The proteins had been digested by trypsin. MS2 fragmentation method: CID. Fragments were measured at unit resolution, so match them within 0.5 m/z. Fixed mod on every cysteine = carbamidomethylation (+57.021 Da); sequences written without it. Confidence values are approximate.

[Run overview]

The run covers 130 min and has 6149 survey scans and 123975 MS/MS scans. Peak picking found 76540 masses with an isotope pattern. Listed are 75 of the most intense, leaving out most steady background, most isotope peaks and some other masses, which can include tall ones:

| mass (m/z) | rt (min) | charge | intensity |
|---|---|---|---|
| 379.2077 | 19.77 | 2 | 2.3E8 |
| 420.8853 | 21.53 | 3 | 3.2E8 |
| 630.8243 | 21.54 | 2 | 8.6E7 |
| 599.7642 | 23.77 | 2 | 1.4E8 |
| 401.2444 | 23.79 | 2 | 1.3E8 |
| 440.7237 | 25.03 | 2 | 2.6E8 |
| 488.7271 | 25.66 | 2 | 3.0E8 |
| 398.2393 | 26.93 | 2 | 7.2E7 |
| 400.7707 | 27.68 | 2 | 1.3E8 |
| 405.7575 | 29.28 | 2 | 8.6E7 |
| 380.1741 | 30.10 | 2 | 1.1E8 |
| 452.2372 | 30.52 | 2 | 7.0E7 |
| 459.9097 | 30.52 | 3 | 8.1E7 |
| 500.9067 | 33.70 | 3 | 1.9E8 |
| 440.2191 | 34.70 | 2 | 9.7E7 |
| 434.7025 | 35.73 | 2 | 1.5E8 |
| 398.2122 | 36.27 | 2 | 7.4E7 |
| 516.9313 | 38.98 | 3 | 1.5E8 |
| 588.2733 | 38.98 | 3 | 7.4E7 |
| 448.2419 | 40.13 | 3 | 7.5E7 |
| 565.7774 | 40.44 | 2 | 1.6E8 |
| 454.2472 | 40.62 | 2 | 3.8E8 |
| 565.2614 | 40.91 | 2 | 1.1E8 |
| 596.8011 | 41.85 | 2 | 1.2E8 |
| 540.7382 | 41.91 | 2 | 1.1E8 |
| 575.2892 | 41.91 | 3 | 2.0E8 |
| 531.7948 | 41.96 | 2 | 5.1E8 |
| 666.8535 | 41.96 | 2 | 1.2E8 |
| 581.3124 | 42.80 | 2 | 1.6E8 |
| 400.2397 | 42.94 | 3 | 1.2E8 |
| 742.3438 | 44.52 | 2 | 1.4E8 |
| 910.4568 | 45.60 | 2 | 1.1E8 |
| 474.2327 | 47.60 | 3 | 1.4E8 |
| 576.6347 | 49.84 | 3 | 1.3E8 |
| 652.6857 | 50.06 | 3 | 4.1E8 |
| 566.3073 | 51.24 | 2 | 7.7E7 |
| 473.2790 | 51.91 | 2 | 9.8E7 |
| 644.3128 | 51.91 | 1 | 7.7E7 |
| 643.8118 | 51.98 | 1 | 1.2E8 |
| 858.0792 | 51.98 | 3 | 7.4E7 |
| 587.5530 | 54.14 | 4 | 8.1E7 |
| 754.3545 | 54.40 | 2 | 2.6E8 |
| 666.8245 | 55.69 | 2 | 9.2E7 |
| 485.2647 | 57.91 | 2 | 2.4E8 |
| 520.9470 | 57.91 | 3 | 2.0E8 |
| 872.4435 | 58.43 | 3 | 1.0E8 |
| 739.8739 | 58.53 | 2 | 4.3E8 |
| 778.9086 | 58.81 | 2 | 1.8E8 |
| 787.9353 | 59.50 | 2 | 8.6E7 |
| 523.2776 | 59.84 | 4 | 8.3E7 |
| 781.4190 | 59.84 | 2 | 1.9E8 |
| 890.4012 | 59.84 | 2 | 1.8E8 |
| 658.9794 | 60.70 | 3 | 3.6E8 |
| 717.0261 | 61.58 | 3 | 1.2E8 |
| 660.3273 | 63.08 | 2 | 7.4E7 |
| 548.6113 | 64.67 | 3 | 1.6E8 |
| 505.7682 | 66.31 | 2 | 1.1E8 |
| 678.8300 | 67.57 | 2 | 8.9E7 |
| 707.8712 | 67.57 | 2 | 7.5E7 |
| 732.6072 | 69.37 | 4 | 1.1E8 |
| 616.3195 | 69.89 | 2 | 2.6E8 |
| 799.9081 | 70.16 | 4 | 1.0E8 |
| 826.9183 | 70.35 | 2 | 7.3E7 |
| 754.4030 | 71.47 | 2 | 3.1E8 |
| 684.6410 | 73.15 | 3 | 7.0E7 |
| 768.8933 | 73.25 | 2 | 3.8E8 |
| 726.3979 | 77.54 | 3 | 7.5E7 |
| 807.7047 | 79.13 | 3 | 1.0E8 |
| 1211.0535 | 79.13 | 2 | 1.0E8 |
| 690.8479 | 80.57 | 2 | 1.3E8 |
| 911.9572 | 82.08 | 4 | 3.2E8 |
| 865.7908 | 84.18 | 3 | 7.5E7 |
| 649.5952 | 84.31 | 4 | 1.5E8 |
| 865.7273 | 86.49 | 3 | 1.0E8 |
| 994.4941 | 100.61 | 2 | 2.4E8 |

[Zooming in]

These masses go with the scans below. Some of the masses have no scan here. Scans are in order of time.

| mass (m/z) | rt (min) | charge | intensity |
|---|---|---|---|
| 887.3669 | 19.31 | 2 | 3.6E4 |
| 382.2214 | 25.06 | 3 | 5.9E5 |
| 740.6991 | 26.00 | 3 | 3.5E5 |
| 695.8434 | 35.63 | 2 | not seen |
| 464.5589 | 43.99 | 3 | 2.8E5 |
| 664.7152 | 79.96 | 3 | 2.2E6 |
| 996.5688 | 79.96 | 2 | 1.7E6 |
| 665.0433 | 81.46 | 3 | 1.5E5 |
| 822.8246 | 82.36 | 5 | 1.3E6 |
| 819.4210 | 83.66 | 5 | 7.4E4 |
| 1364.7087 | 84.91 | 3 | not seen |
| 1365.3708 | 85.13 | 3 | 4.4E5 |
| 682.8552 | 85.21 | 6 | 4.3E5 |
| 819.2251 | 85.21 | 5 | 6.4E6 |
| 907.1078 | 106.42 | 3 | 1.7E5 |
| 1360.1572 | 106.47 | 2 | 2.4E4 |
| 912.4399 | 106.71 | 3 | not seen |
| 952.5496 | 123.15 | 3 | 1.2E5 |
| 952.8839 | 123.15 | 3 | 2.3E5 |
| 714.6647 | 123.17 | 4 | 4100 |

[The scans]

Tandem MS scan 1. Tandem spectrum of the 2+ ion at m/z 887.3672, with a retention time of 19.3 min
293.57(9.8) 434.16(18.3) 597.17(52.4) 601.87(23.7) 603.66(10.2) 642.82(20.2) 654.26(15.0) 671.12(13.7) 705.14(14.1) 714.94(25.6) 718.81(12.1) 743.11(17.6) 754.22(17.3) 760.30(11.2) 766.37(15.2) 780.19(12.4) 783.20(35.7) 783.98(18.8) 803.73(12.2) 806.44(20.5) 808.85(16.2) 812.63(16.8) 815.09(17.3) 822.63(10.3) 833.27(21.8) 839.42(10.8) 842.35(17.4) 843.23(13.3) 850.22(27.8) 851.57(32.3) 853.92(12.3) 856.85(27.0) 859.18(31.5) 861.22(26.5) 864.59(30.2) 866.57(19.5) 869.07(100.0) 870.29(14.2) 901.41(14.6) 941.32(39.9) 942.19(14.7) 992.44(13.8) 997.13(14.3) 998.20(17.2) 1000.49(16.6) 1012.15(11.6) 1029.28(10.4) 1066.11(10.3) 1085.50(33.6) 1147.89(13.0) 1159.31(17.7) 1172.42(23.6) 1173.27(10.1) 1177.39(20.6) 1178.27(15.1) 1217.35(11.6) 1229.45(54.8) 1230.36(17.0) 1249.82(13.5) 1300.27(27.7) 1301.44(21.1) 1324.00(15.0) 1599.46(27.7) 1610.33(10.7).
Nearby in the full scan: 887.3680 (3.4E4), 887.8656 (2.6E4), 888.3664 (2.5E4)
Fragment assignments: 434.16 (y4), 597.17 (y5), 783.20 (y7), 941.32 (y9), 998.20 (y10), 1085.50 (y11), 1172.42 (y12), 1229.45 (y13), 714.94 (y15++), 859.18 (y19++), 833.27 (b11), 1177.39 (b15), 1599.46 (b19), 671.12 (b9-H2O), 1159.31 (b15-H2O), 942.19 (y9 isotope), 1173.27 (y12 isotope), 1178.27 (b15 isotope), 1230.36 (y13 isotope)
Candidates:
1. GSSGGQAGSSGSAGQ[Deamidated]YGSDR: 0.98

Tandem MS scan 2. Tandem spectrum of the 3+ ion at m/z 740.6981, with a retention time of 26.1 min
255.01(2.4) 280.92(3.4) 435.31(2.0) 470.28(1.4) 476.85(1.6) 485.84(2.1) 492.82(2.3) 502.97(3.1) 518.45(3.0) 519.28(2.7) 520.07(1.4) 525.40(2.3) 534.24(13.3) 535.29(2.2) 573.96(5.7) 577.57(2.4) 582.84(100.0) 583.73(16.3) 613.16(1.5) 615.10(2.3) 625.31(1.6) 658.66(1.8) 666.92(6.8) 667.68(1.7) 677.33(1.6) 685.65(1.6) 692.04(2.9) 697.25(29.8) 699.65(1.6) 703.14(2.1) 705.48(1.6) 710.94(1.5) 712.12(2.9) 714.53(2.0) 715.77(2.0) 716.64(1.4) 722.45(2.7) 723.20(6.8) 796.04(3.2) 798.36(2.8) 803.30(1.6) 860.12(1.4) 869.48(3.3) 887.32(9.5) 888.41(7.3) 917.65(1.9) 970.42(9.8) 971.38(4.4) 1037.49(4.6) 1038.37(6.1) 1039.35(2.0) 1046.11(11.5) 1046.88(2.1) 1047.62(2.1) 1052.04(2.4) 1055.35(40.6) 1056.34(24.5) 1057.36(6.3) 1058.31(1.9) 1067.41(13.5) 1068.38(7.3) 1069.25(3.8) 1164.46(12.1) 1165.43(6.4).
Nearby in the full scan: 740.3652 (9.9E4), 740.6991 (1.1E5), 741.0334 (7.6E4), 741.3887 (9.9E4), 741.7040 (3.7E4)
Fragment assignments: 615.10 (y5), 970.42 (y8), 1067.41 (y9), 534.24 (y9++), 1164.46 (y10), 582.84 (y10++), 666.92 (y12++), 1046.11 (y19++), 887.32 (b8), 492.82 (b9++), 1055.35 (b10), 712.12 (b6-NH3), 1038.37 (b10-NH3), 971.38 (y8 isotope), 1039.35 (b10-NH3 isotope), 1056.34 (b10 isotope), 1068.38 (y9 isotope), 1165.43 (y10 isotope)
Candidates:
1. KEENEVSAPAPPPEEPNKEK selected as M+1: 0.80

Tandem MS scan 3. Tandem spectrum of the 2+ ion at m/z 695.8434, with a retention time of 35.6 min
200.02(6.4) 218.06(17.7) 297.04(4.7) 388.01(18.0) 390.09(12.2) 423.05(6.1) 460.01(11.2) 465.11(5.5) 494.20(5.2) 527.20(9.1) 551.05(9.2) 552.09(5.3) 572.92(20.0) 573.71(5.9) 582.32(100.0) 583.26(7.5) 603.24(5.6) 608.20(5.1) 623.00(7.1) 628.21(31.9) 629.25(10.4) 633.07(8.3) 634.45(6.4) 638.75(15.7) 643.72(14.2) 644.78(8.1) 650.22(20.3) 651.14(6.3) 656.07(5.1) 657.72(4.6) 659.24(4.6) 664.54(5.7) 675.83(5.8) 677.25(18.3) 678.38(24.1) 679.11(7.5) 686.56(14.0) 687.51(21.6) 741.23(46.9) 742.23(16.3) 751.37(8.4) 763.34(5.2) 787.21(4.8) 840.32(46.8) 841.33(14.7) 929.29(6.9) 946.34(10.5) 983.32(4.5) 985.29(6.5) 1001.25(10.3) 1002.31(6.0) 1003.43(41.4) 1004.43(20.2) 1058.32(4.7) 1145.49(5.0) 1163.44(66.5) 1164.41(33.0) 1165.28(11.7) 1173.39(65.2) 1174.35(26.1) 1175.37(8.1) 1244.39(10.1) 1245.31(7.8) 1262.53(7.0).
Fragment assignments: 218.06 (y2), 390.09 (y4), 527.20 (y5), 628.21 (y6), 741.23 (y7), 840.32 (y8), 1003.43 (y9), 1163.44 (y10), 582.32 (y10++), 638.75 (y11++), 388.01 (b3), 551.05 (b4), 650.22 (b5), 763.34 (b6), 1001.25 (b8), 1058.32 (b9), 1173.39 (b10), 1244.39 (b11), 633.07 (b5-NH3), 983.32 (b8-H2O), 686.56 (precursor-H2O++), 629.25 (y6 isotope), 651.14 (b5 isotope), 742.23 (y7 isotope), 841.33 (y8 isotope), 1002.31 (b8 isotope), 1004.43 (y9 isotope), 1164.41 (y10 isotope), 1174.35 (b10 isotope), 1245.31 (b11 isotope)
Candidates:
1. NICYVITHGDAK: 0.99

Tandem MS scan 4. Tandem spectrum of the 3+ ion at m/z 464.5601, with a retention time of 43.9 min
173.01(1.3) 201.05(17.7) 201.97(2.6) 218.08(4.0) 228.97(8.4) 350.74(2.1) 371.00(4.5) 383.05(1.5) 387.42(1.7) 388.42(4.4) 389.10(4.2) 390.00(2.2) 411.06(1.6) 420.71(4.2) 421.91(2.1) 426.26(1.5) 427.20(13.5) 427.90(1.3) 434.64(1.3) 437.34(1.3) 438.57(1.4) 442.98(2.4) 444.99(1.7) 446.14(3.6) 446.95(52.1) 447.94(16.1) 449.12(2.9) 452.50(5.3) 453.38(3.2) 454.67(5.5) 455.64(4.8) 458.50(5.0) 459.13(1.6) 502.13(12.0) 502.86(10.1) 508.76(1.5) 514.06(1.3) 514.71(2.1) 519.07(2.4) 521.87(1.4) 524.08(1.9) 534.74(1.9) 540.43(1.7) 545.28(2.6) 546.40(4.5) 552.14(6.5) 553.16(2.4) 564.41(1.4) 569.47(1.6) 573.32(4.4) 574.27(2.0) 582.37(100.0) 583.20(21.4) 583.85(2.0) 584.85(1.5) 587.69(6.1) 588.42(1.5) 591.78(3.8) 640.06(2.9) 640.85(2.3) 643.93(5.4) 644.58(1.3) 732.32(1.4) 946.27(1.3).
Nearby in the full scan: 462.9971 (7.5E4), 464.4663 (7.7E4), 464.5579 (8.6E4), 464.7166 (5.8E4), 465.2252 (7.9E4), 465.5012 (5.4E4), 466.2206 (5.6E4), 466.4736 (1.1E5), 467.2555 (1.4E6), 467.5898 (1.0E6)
Fragment assignments: 218.08 (y2), 582.37 (y10++), 228.97 (b2), 389.10 (b3), 552.14 (b4), 587.69 (b10++), 201.05 (a2 or y2-NH3), 502.13 (y9++ or b8++), 553.16 (b4 isotope)
Candidates:
1. N[Deamidated]ICYVITHGDAK: 0.95

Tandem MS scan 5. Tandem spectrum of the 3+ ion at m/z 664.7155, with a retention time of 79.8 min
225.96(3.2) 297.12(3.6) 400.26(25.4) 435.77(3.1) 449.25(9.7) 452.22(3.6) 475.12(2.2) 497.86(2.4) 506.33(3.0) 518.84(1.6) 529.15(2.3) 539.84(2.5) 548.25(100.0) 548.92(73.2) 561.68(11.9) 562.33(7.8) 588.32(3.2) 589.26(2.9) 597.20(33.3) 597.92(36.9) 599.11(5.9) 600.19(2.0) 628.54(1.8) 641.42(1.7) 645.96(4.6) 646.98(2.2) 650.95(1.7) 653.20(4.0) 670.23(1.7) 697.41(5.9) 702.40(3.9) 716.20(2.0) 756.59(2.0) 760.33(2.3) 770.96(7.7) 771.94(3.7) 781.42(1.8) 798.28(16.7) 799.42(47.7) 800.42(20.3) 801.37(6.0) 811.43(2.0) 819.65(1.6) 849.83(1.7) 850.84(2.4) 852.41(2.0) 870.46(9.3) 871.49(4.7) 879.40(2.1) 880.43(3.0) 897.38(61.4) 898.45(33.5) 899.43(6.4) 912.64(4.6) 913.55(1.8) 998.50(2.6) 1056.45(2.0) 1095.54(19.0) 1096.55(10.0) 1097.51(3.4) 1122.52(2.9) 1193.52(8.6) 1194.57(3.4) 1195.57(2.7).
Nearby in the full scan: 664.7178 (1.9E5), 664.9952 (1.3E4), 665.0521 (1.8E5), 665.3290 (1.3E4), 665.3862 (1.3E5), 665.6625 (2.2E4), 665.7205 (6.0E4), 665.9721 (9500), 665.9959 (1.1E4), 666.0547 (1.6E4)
Fragment assignments: 506.33 (y4), 702.40 (y6), 799.42 (y7), 400.26 (y7++), 870.46 (y8), 435.77 (y8++), 998.50 (y9), 1095.54 (y10), 548.25 (y10++), 597.92 (y11++), 697.41 (y13++), 770.96 (y14++), 912.64 (y17++), 452.22 (b5), 670.23 (b7), 798.28 (b8), 897.38 (b9), 449.25 (b9++), 497.86 (b10++), 1122.52 (b11), 561.68 (b11++), 1193.52 (b12), 597.20 (b12++), 645.96 (b13++), 879.40 (b9-H2O), 871.49 (y8 isotope), 898.45 (b9 isotope), 1096.55 (y10 isotope)
Candidates:
1. APPSVFAQVPQAPPVLVFK: 0.99

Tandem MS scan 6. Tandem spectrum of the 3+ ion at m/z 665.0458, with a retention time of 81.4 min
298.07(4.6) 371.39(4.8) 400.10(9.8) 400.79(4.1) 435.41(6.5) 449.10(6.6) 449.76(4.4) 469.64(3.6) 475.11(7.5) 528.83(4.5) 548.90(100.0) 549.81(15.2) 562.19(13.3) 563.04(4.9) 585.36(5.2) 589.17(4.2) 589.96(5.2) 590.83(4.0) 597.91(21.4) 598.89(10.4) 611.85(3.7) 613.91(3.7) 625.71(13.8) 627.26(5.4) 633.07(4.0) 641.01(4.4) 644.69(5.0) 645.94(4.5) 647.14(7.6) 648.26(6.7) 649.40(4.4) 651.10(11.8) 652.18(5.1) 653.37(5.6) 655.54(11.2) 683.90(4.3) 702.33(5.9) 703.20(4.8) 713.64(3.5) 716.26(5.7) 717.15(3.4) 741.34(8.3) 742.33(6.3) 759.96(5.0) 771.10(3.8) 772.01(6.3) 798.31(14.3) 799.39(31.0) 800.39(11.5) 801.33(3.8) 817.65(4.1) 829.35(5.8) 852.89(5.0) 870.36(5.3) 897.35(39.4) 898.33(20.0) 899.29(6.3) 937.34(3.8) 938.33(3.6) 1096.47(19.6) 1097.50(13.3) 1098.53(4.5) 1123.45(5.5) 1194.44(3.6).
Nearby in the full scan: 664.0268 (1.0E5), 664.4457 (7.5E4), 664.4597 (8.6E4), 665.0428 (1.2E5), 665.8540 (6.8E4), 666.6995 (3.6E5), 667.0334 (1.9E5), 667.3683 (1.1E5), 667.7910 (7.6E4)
Compared with scan 5, this peptide measures about 0.99 Da heavier. Shared peaks include scan 5's b8, b9, b9++, y6, y7 and y8.
Fragment assignments: 702.33 (y6), 799.39 (y7), 870.36 (y8), 1096.47 (y10), 548.90 (y10++), 798.31 (b8), 897.35 (b9), 449.10 (b9++), 1123.45 (b11), 562.19 (b11++), 1194.44 (b12), 597.91 (b12++), 400.10 (y7++ or b8++), 800.39 (y7 isotope), 898.33 (b9 isotope), 1097.50 (y10 isotope)
Candidates:
1. APPSVFAQVPQ[Deamidated]APPVLVFK: 0.85

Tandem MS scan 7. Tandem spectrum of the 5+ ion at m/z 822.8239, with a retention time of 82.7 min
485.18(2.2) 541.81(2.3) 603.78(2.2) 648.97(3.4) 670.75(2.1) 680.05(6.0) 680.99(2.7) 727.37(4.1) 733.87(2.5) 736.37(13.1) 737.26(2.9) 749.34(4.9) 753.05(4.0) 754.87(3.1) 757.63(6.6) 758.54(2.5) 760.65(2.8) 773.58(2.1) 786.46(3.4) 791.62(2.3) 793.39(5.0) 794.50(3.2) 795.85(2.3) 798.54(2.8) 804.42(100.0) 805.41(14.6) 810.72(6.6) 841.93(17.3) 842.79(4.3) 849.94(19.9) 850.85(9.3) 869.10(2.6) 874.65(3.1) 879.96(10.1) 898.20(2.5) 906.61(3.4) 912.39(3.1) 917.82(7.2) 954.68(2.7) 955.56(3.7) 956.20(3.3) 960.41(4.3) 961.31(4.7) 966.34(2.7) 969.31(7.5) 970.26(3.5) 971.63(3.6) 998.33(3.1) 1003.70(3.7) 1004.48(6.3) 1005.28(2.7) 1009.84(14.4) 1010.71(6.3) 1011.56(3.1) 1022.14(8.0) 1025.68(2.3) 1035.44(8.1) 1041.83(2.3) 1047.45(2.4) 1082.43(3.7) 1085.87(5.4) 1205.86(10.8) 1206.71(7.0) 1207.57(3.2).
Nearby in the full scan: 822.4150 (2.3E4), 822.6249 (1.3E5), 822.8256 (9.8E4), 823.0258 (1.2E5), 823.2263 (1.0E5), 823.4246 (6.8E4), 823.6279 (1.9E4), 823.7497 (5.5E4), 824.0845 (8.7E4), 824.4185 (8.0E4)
Fragment assignments: 1205.86 (y21++), 804.42 (y21+++), 1009.84 (y26+++), 736.37 (b13++), 849.94 (b15++)
Candidates:
1. HLEGMSDQAIM[Oxidation]ELNLPTGIPIVYELDQN[Deamidated]LKPTKPMR selected as M+1: 0.65
2. HLEGMSDQAIM[Oxidation]ELNLPTGIPIVYELDQ[Deamidated]NLKPTKPMR selected as M+1: 0.10

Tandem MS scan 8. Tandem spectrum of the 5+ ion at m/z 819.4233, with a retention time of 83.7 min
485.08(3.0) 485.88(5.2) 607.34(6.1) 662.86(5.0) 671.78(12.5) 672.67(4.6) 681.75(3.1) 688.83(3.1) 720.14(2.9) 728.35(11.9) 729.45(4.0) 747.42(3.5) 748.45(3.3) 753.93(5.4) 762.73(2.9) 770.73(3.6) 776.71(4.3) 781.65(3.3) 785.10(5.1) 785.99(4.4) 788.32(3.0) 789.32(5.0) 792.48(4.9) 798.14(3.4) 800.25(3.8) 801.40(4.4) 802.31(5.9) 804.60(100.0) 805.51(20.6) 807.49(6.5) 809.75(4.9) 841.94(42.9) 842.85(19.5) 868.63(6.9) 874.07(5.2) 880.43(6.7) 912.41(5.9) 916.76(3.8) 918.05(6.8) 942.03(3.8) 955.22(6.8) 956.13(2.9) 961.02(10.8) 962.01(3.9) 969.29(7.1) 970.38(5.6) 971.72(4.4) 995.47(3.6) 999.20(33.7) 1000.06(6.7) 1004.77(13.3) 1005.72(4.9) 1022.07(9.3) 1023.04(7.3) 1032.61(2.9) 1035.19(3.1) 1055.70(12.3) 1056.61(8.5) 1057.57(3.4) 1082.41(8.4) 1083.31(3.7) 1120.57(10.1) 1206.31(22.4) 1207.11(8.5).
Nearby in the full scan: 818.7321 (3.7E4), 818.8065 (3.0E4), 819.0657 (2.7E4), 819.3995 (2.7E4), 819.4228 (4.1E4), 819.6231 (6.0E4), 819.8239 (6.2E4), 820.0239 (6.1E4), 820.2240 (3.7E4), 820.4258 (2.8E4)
Fragment assignments: 1022.07 (y17++), 1206.31 (y21++), 804.60 (y21+++), 1004.77 (y26+++), 1082.41 (b10), 671.78 (b12++), 728.35 (b13++), 841.94 (b15++), 1083.31 (b10 isotope)
Candidates:
1. HLEGMSDQAIMELNLPTGIPIVYELDQN[Deamidated]LKPTKPMR: 0.60
2. HLEGMSDQAIMELNLPTGIPIVYELDQ[Deamidated]NLKPTKPMR: 0.30
Localization is not certain.

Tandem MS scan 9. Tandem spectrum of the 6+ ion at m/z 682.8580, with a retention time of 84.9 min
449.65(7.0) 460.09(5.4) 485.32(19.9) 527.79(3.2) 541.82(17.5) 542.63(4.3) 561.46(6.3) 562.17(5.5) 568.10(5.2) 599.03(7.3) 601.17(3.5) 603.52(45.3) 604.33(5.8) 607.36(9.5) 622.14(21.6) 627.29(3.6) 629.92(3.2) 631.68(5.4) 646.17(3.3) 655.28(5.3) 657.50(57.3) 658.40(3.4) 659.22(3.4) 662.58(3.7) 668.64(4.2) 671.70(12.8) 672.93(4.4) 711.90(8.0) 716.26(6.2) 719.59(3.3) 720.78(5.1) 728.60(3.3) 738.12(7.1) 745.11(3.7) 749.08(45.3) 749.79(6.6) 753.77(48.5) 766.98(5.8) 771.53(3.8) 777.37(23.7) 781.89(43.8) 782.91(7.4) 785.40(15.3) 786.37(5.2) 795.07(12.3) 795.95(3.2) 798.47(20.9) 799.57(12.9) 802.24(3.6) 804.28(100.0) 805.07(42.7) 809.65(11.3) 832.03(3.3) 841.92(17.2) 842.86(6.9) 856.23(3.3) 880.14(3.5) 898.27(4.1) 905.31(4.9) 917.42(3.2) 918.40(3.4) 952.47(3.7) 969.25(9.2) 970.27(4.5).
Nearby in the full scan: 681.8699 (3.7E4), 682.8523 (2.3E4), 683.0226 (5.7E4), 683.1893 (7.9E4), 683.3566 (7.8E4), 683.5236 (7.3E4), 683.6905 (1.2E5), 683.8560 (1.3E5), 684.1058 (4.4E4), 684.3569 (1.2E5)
Fragment assignments: 804.28 (y21+++), 655.28 (b6), 485.32 (b9++), 541.82 (b10++), 671.70 (b12++), 785.40 (b14++ or y13++), 841.92 (b15++ or y22+++), 969.25 (b9 or b18++)
Candidates:
1. HLEGMSDQAIMELNLPTGIPIVYELDQNLKPTKPMR: 0.90

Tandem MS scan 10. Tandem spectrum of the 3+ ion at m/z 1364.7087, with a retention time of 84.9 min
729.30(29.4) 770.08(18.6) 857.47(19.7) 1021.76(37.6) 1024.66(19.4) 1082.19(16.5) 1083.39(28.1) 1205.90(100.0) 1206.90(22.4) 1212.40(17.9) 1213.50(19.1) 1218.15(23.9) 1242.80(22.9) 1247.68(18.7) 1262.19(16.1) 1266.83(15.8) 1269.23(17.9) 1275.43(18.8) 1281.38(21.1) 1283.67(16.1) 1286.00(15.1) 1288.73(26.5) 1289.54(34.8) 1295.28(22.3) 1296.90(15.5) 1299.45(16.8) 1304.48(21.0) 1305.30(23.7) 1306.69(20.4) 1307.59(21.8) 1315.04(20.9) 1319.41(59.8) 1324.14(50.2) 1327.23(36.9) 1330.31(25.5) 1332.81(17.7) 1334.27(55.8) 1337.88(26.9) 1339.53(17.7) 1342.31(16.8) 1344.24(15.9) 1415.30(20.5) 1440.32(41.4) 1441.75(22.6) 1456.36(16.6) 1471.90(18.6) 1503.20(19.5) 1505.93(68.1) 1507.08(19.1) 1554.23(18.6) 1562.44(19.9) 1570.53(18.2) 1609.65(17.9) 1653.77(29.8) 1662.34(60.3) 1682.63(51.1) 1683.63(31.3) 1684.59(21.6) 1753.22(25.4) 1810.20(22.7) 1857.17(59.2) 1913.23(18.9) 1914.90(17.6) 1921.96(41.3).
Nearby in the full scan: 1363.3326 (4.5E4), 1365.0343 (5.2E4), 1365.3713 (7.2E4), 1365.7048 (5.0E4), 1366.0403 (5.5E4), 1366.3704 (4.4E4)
Fragment assignments: 729.30 (y6), 857.47 (y7), 1212.40 (y10), 1327.23 (y11), 1021.76 (y17++), 1205.90 (y21++), 1319.41 (y23++), 1505.93 (y26++), 1562.44 (y27++), 1662.34 (y29++), 1857.17 (y33++), 1921.96 (y34++), 1281.38 (y34+++), 770.08 (b7), 1082.19 (b10), 1342.31 (b12), 1306.69 (b35+++), 1262.19 (y22++ or b23++), 1682.63 (b15 or b30++)
Candidates:
1. HLEGMSDQAIMELNLPTGIPIVYELDQNLKPTKPMR: 0.90

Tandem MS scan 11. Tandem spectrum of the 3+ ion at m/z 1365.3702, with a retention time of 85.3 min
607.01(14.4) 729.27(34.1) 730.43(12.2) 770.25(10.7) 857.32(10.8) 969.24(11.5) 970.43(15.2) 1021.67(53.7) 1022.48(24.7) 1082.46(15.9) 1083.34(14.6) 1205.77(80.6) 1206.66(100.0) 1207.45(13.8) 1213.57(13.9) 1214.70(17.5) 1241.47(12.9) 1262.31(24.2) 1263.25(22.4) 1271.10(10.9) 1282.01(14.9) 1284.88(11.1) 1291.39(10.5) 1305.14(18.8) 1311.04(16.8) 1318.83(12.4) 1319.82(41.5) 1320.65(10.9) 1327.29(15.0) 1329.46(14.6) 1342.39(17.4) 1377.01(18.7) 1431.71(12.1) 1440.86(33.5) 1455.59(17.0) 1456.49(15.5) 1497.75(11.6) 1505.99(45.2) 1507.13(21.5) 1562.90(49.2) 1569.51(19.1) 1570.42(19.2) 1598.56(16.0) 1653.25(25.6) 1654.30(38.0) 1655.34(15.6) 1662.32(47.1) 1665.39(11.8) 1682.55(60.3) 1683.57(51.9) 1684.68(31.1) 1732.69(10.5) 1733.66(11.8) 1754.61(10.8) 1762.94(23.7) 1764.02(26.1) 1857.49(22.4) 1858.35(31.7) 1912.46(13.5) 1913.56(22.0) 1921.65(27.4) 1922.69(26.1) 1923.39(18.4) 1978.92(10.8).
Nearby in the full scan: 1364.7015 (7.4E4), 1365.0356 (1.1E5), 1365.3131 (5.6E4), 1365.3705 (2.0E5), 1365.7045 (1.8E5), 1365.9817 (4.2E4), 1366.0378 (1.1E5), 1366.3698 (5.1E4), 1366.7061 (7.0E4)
Fragment assignments: 729.27 (y6), 857.32 (y7), 970.43 (y8), 1569.51 (y13), 1732.69 (y14), 1021.67 (y17++), 1205.77 (y21++), 1262.31 (y22++), 1319.82 (y23++), 1505.99 (y26++), 1562.90 (y27++), 1598.56 (y28++), 1662.32 (y29++), 1857.49 (y33++), 1978.92 (y35++), 770.25 (b7), 969.24 (b9), 1082.46 (b10), 1213.57 (b11), 1342.39 (b12), 1455.59 (b13), 1327.29 (b24++), 1682.55 (b30++), 607.01 (y10++ or b11++), 1440.86 (y25++ or y12), 730.43 (y6 isotope), 1456.49 (b13 isotope), 1570.42 (y13 isotope), 1733.66 (y14 isotope)
Candidates:
1. HLEGMSDQAIMELN[Deamidated]LPTGIPIVYELDQNLKPTKPMR selected as M+1: 0.90

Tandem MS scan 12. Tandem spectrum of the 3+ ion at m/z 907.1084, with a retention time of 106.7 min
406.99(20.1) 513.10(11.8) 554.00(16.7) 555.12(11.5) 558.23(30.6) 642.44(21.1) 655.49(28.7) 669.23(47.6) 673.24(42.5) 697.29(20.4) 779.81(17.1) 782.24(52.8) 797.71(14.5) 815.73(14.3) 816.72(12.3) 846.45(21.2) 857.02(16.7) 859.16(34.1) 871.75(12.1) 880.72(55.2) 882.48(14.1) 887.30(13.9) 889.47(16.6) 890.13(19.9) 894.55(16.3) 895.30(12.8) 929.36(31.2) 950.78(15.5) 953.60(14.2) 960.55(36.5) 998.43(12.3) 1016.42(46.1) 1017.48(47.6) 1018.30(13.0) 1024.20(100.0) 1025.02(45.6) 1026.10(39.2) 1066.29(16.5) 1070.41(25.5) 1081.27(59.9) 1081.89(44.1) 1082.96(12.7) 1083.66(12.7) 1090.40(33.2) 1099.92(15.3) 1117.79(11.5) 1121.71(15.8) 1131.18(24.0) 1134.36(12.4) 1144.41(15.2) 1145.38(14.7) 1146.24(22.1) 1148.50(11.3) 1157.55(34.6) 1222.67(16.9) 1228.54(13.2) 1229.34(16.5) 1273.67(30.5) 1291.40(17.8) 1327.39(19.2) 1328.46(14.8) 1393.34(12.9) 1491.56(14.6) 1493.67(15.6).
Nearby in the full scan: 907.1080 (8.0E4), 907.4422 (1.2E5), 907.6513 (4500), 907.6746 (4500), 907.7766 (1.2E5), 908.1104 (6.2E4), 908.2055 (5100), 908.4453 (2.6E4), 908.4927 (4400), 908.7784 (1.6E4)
Fragment assignments: 406.99 (y3), 669.23 (y5), 782.24 (y6), 929.36 (y7), 1016.42 (y8), 1144.41 (y9), 1291.40 (y10), 1491.56 (y12), 889.47 (y15++), 1024.20 (y18++), 1081.27 (y19++), 1131.18 (y20++), 558.23 (b5), 673.24 (b6), 1070.41 (b10), 1228.54 (b12), 1083.66 (b20++), 1157.55 (b21++), 1222.67 (b22++), 998.43 (y8-H2O), 655.49 (b13-H2O++), 960.55 (b18-H2O++)
Candidates:
1. IMTLVDPN[Deamidated]GQGTVTFQSFIDFMTR: 0.90
2. IMTLVDPNGQ[Deamidated]GTVTFQSFIDFMTR: 0.05
Localization is not certain.

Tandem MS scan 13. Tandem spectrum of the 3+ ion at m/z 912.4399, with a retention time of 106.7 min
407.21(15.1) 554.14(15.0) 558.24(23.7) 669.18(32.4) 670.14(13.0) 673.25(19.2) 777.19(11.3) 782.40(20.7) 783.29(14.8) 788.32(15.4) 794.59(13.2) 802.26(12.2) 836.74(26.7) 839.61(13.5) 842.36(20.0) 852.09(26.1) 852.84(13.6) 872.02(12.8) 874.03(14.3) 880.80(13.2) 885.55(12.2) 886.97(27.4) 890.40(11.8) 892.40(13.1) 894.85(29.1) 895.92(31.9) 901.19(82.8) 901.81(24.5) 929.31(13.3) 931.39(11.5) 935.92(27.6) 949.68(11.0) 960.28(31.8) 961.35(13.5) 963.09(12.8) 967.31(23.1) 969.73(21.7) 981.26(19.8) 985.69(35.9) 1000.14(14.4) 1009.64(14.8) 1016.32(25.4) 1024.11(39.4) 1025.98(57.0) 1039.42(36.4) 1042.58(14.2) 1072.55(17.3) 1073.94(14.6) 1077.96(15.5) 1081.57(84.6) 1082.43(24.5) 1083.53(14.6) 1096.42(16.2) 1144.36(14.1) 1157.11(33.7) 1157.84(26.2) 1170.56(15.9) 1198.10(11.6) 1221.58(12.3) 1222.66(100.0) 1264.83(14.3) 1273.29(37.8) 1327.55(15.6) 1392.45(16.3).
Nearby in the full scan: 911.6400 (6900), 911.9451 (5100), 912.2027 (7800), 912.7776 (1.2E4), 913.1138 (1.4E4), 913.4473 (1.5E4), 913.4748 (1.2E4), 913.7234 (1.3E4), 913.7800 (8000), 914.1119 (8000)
Relative to scan 12, the neutral mass is about 15.99 Da heavier. The peaks in common include that scan's y3, y5, y6, y7, y8, y9, y18++ and y19++.
Fragment assignments: 407.21 (y3), 554.14 (y4), 669.18 (y5), 782.40 (y6), 929.31 (y7), 1016.32 (y8), 1144.36 (y9), 1392.45 (y11), 1024.11 (y18++), 1081.57 (y19++), 901.19 (b8), 894.85 (b17-H2O++), 1221.58 (b22-H2O++), 670.14 (y5 isotope)
Candidates:
1. IM[Oxidation]TLVDPN[Deamidated]GQGTVTFQSFIDFMTR: 0.65
2. IM[Oxidation]TLVDPNGQ[Deamidated]GTVTFQSFIDFMTR: 0.10
Localization is not certain.

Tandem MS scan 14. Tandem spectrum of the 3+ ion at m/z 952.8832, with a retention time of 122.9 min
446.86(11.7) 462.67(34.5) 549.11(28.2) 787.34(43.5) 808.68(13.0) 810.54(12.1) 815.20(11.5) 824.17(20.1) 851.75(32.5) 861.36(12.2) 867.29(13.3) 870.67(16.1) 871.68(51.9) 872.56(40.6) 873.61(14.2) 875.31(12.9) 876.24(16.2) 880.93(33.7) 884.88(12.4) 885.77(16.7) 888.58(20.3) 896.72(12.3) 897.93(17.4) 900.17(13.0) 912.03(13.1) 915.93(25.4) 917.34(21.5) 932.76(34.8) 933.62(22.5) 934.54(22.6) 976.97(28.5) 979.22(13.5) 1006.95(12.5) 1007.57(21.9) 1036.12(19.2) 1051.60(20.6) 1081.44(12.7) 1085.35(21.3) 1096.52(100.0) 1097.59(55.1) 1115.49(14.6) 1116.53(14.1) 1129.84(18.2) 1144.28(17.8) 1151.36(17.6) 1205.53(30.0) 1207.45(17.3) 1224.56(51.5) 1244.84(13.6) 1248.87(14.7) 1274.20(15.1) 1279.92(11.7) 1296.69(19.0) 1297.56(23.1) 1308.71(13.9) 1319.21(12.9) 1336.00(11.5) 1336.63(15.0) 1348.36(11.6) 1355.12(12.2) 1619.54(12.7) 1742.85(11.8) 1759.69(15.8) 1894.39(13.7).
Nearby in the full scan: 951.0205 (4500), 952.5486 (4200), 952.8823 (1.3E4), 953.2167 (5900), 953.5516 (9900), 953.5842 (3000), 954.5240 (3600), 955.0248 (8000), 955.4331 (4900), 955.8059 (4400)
Fragment assignments: 787.34 (y7), 1096.52 (y10), 1296.69 (y12), 875.31 (y16++), 1336.63 (y23++), 824.17 (b14++), 880.93 (b15++), 1355.12 (b24++), 871.68 (b15-H2O++), 1205.53 (b10 or y21++), 1097.59 (y10 isotope)
Candidates:
1. ALDFTQWLMVLKISLPVIGLDELLK selected as M+1: 0.80
2. ALDFTQ[Deamidated]WLMVLKISLPVIGLDELLK: 0.05
The 1 Da shift has two readings: isotope or deamidation.

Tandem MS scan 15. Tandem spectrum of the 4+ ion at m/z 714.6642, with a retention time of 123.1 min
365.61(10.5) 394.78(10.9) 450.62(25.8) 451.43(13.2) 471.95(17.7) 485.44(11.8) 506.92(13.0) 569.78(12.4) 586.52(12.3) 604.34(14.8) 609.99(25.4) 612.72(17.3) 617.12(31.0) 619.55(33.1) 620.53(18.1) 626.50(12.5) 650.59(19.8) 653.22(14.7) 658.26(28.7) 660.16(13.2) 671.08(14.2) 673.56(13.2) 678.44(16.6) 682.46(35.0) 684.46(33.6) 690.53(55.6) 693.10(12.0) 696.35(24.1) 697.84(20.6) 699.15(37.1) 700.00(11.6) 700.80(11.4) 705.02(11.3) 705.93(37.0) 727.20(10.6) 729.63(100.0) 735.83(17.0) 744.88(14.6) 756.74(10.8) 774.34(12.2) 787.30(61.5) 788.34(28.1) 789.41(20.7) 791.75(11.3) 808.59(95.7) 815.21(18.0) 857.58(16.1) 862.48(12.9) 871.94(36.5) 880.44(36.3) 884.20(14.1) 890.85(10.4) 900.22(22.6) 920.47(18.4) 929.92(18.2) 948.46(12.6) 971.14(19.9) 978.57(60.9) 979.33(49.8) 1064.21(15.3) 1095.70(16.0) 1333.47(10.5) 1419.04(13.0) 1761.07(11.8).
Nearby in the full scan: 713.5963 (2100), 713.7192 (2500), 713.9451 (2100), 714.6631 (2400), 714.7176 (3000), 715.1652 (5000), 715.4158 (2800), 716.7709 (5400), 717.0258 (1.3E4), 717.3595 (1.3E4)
Fragment assignments: 617.12 (y5), 365.61 (y6++), 787.30 (y7), 900.22 (y8), 450.62 (y8++), 705.93 (y13++), 880.44 (b15++), 978.57 (b17++), 696.35 (y13-H2O++), 658.26 (b6-H2O), 788.34 (y7 isotope)
Candidates:
1. ALDFTQWLMVLKISLPVIGLDELLK: 0.90

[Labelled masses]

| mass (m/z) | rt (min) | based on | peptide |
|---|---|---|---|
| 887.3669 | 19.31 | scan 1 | GSSGGQAGSSGSAGQ[Deamidated]YGSDR |
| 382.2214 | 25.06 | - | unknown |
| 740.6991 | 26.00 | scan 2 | KEENEVSAPAPPPEEPNKEK selected as M+1 (uncertain) |
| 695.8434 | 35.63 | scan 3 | NICYVITHGDAK |
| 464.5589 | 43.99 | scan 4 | N[Deamidated]ICYVITHGDAK |
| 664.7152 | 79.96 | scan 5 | APPSVFAQVPQAPPVLVFK |
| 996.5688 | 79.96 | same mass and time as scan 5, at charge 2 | APPSVFAQVPQAPPVLVFK |
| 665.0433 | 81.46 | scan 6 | APPSVFAQVPQ[Deamidated]APPVLVFK |
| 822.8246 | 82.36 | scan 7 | HLEGMSDQAIM[Oxidation]ELNLPTGIPIVYELDQN[Deamidated]LKPTKPMR selected as M+1 (uncertain) |
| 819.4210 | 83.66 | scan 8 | HLEGMSDQAIMELNLPTGIPIVYELDQN[Deamidated]LKPTKPMR (site uncertain) |
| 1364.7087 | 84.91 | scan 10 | HLEGMSDQAIMELNLPTGIPIVYELDQNLKPTKPMR |
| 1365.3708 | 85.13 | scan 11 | HLEGMSDQAIMELN[Deamidated]LPTGIPIVYELDQNLKPTKPMR selected as M+1 |
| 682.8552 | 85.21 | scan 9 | HLEGMSDQAIMELNLPTGIPIVYELDQNLKPTKPMR |
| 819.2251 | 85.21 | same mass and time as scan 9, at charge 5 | HLEGMSDQAIMELNLPTGIPIVYELDQNLKPTKPMR |
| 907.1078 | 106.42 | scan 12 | IMTLVDPN[Deamidated]GQGTVTFQSFIDFMTR (site uncertain) |
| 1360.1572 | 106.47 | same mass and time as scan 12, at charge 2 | IMTLVDPN[Deamidated]GQGTVTFQSFIDFMTR (site uncertain) |
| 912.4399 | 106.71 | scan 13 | IM[Oxidation]TLVDPN[Deamidated]GQGTVTFQSFIDFMTR (uncertain) |
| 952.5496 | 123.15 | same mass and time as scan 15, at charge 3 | ALDFTQWLMVLKISLPVIGLDELLK |
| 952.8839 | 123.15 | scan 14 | ALDFTQWLMVLKISLPVIGLDELLK selected as M+1 (uncertain) |
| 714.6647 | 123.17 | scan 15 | ALDFTQWLMVLKISLPVIGLDELLK |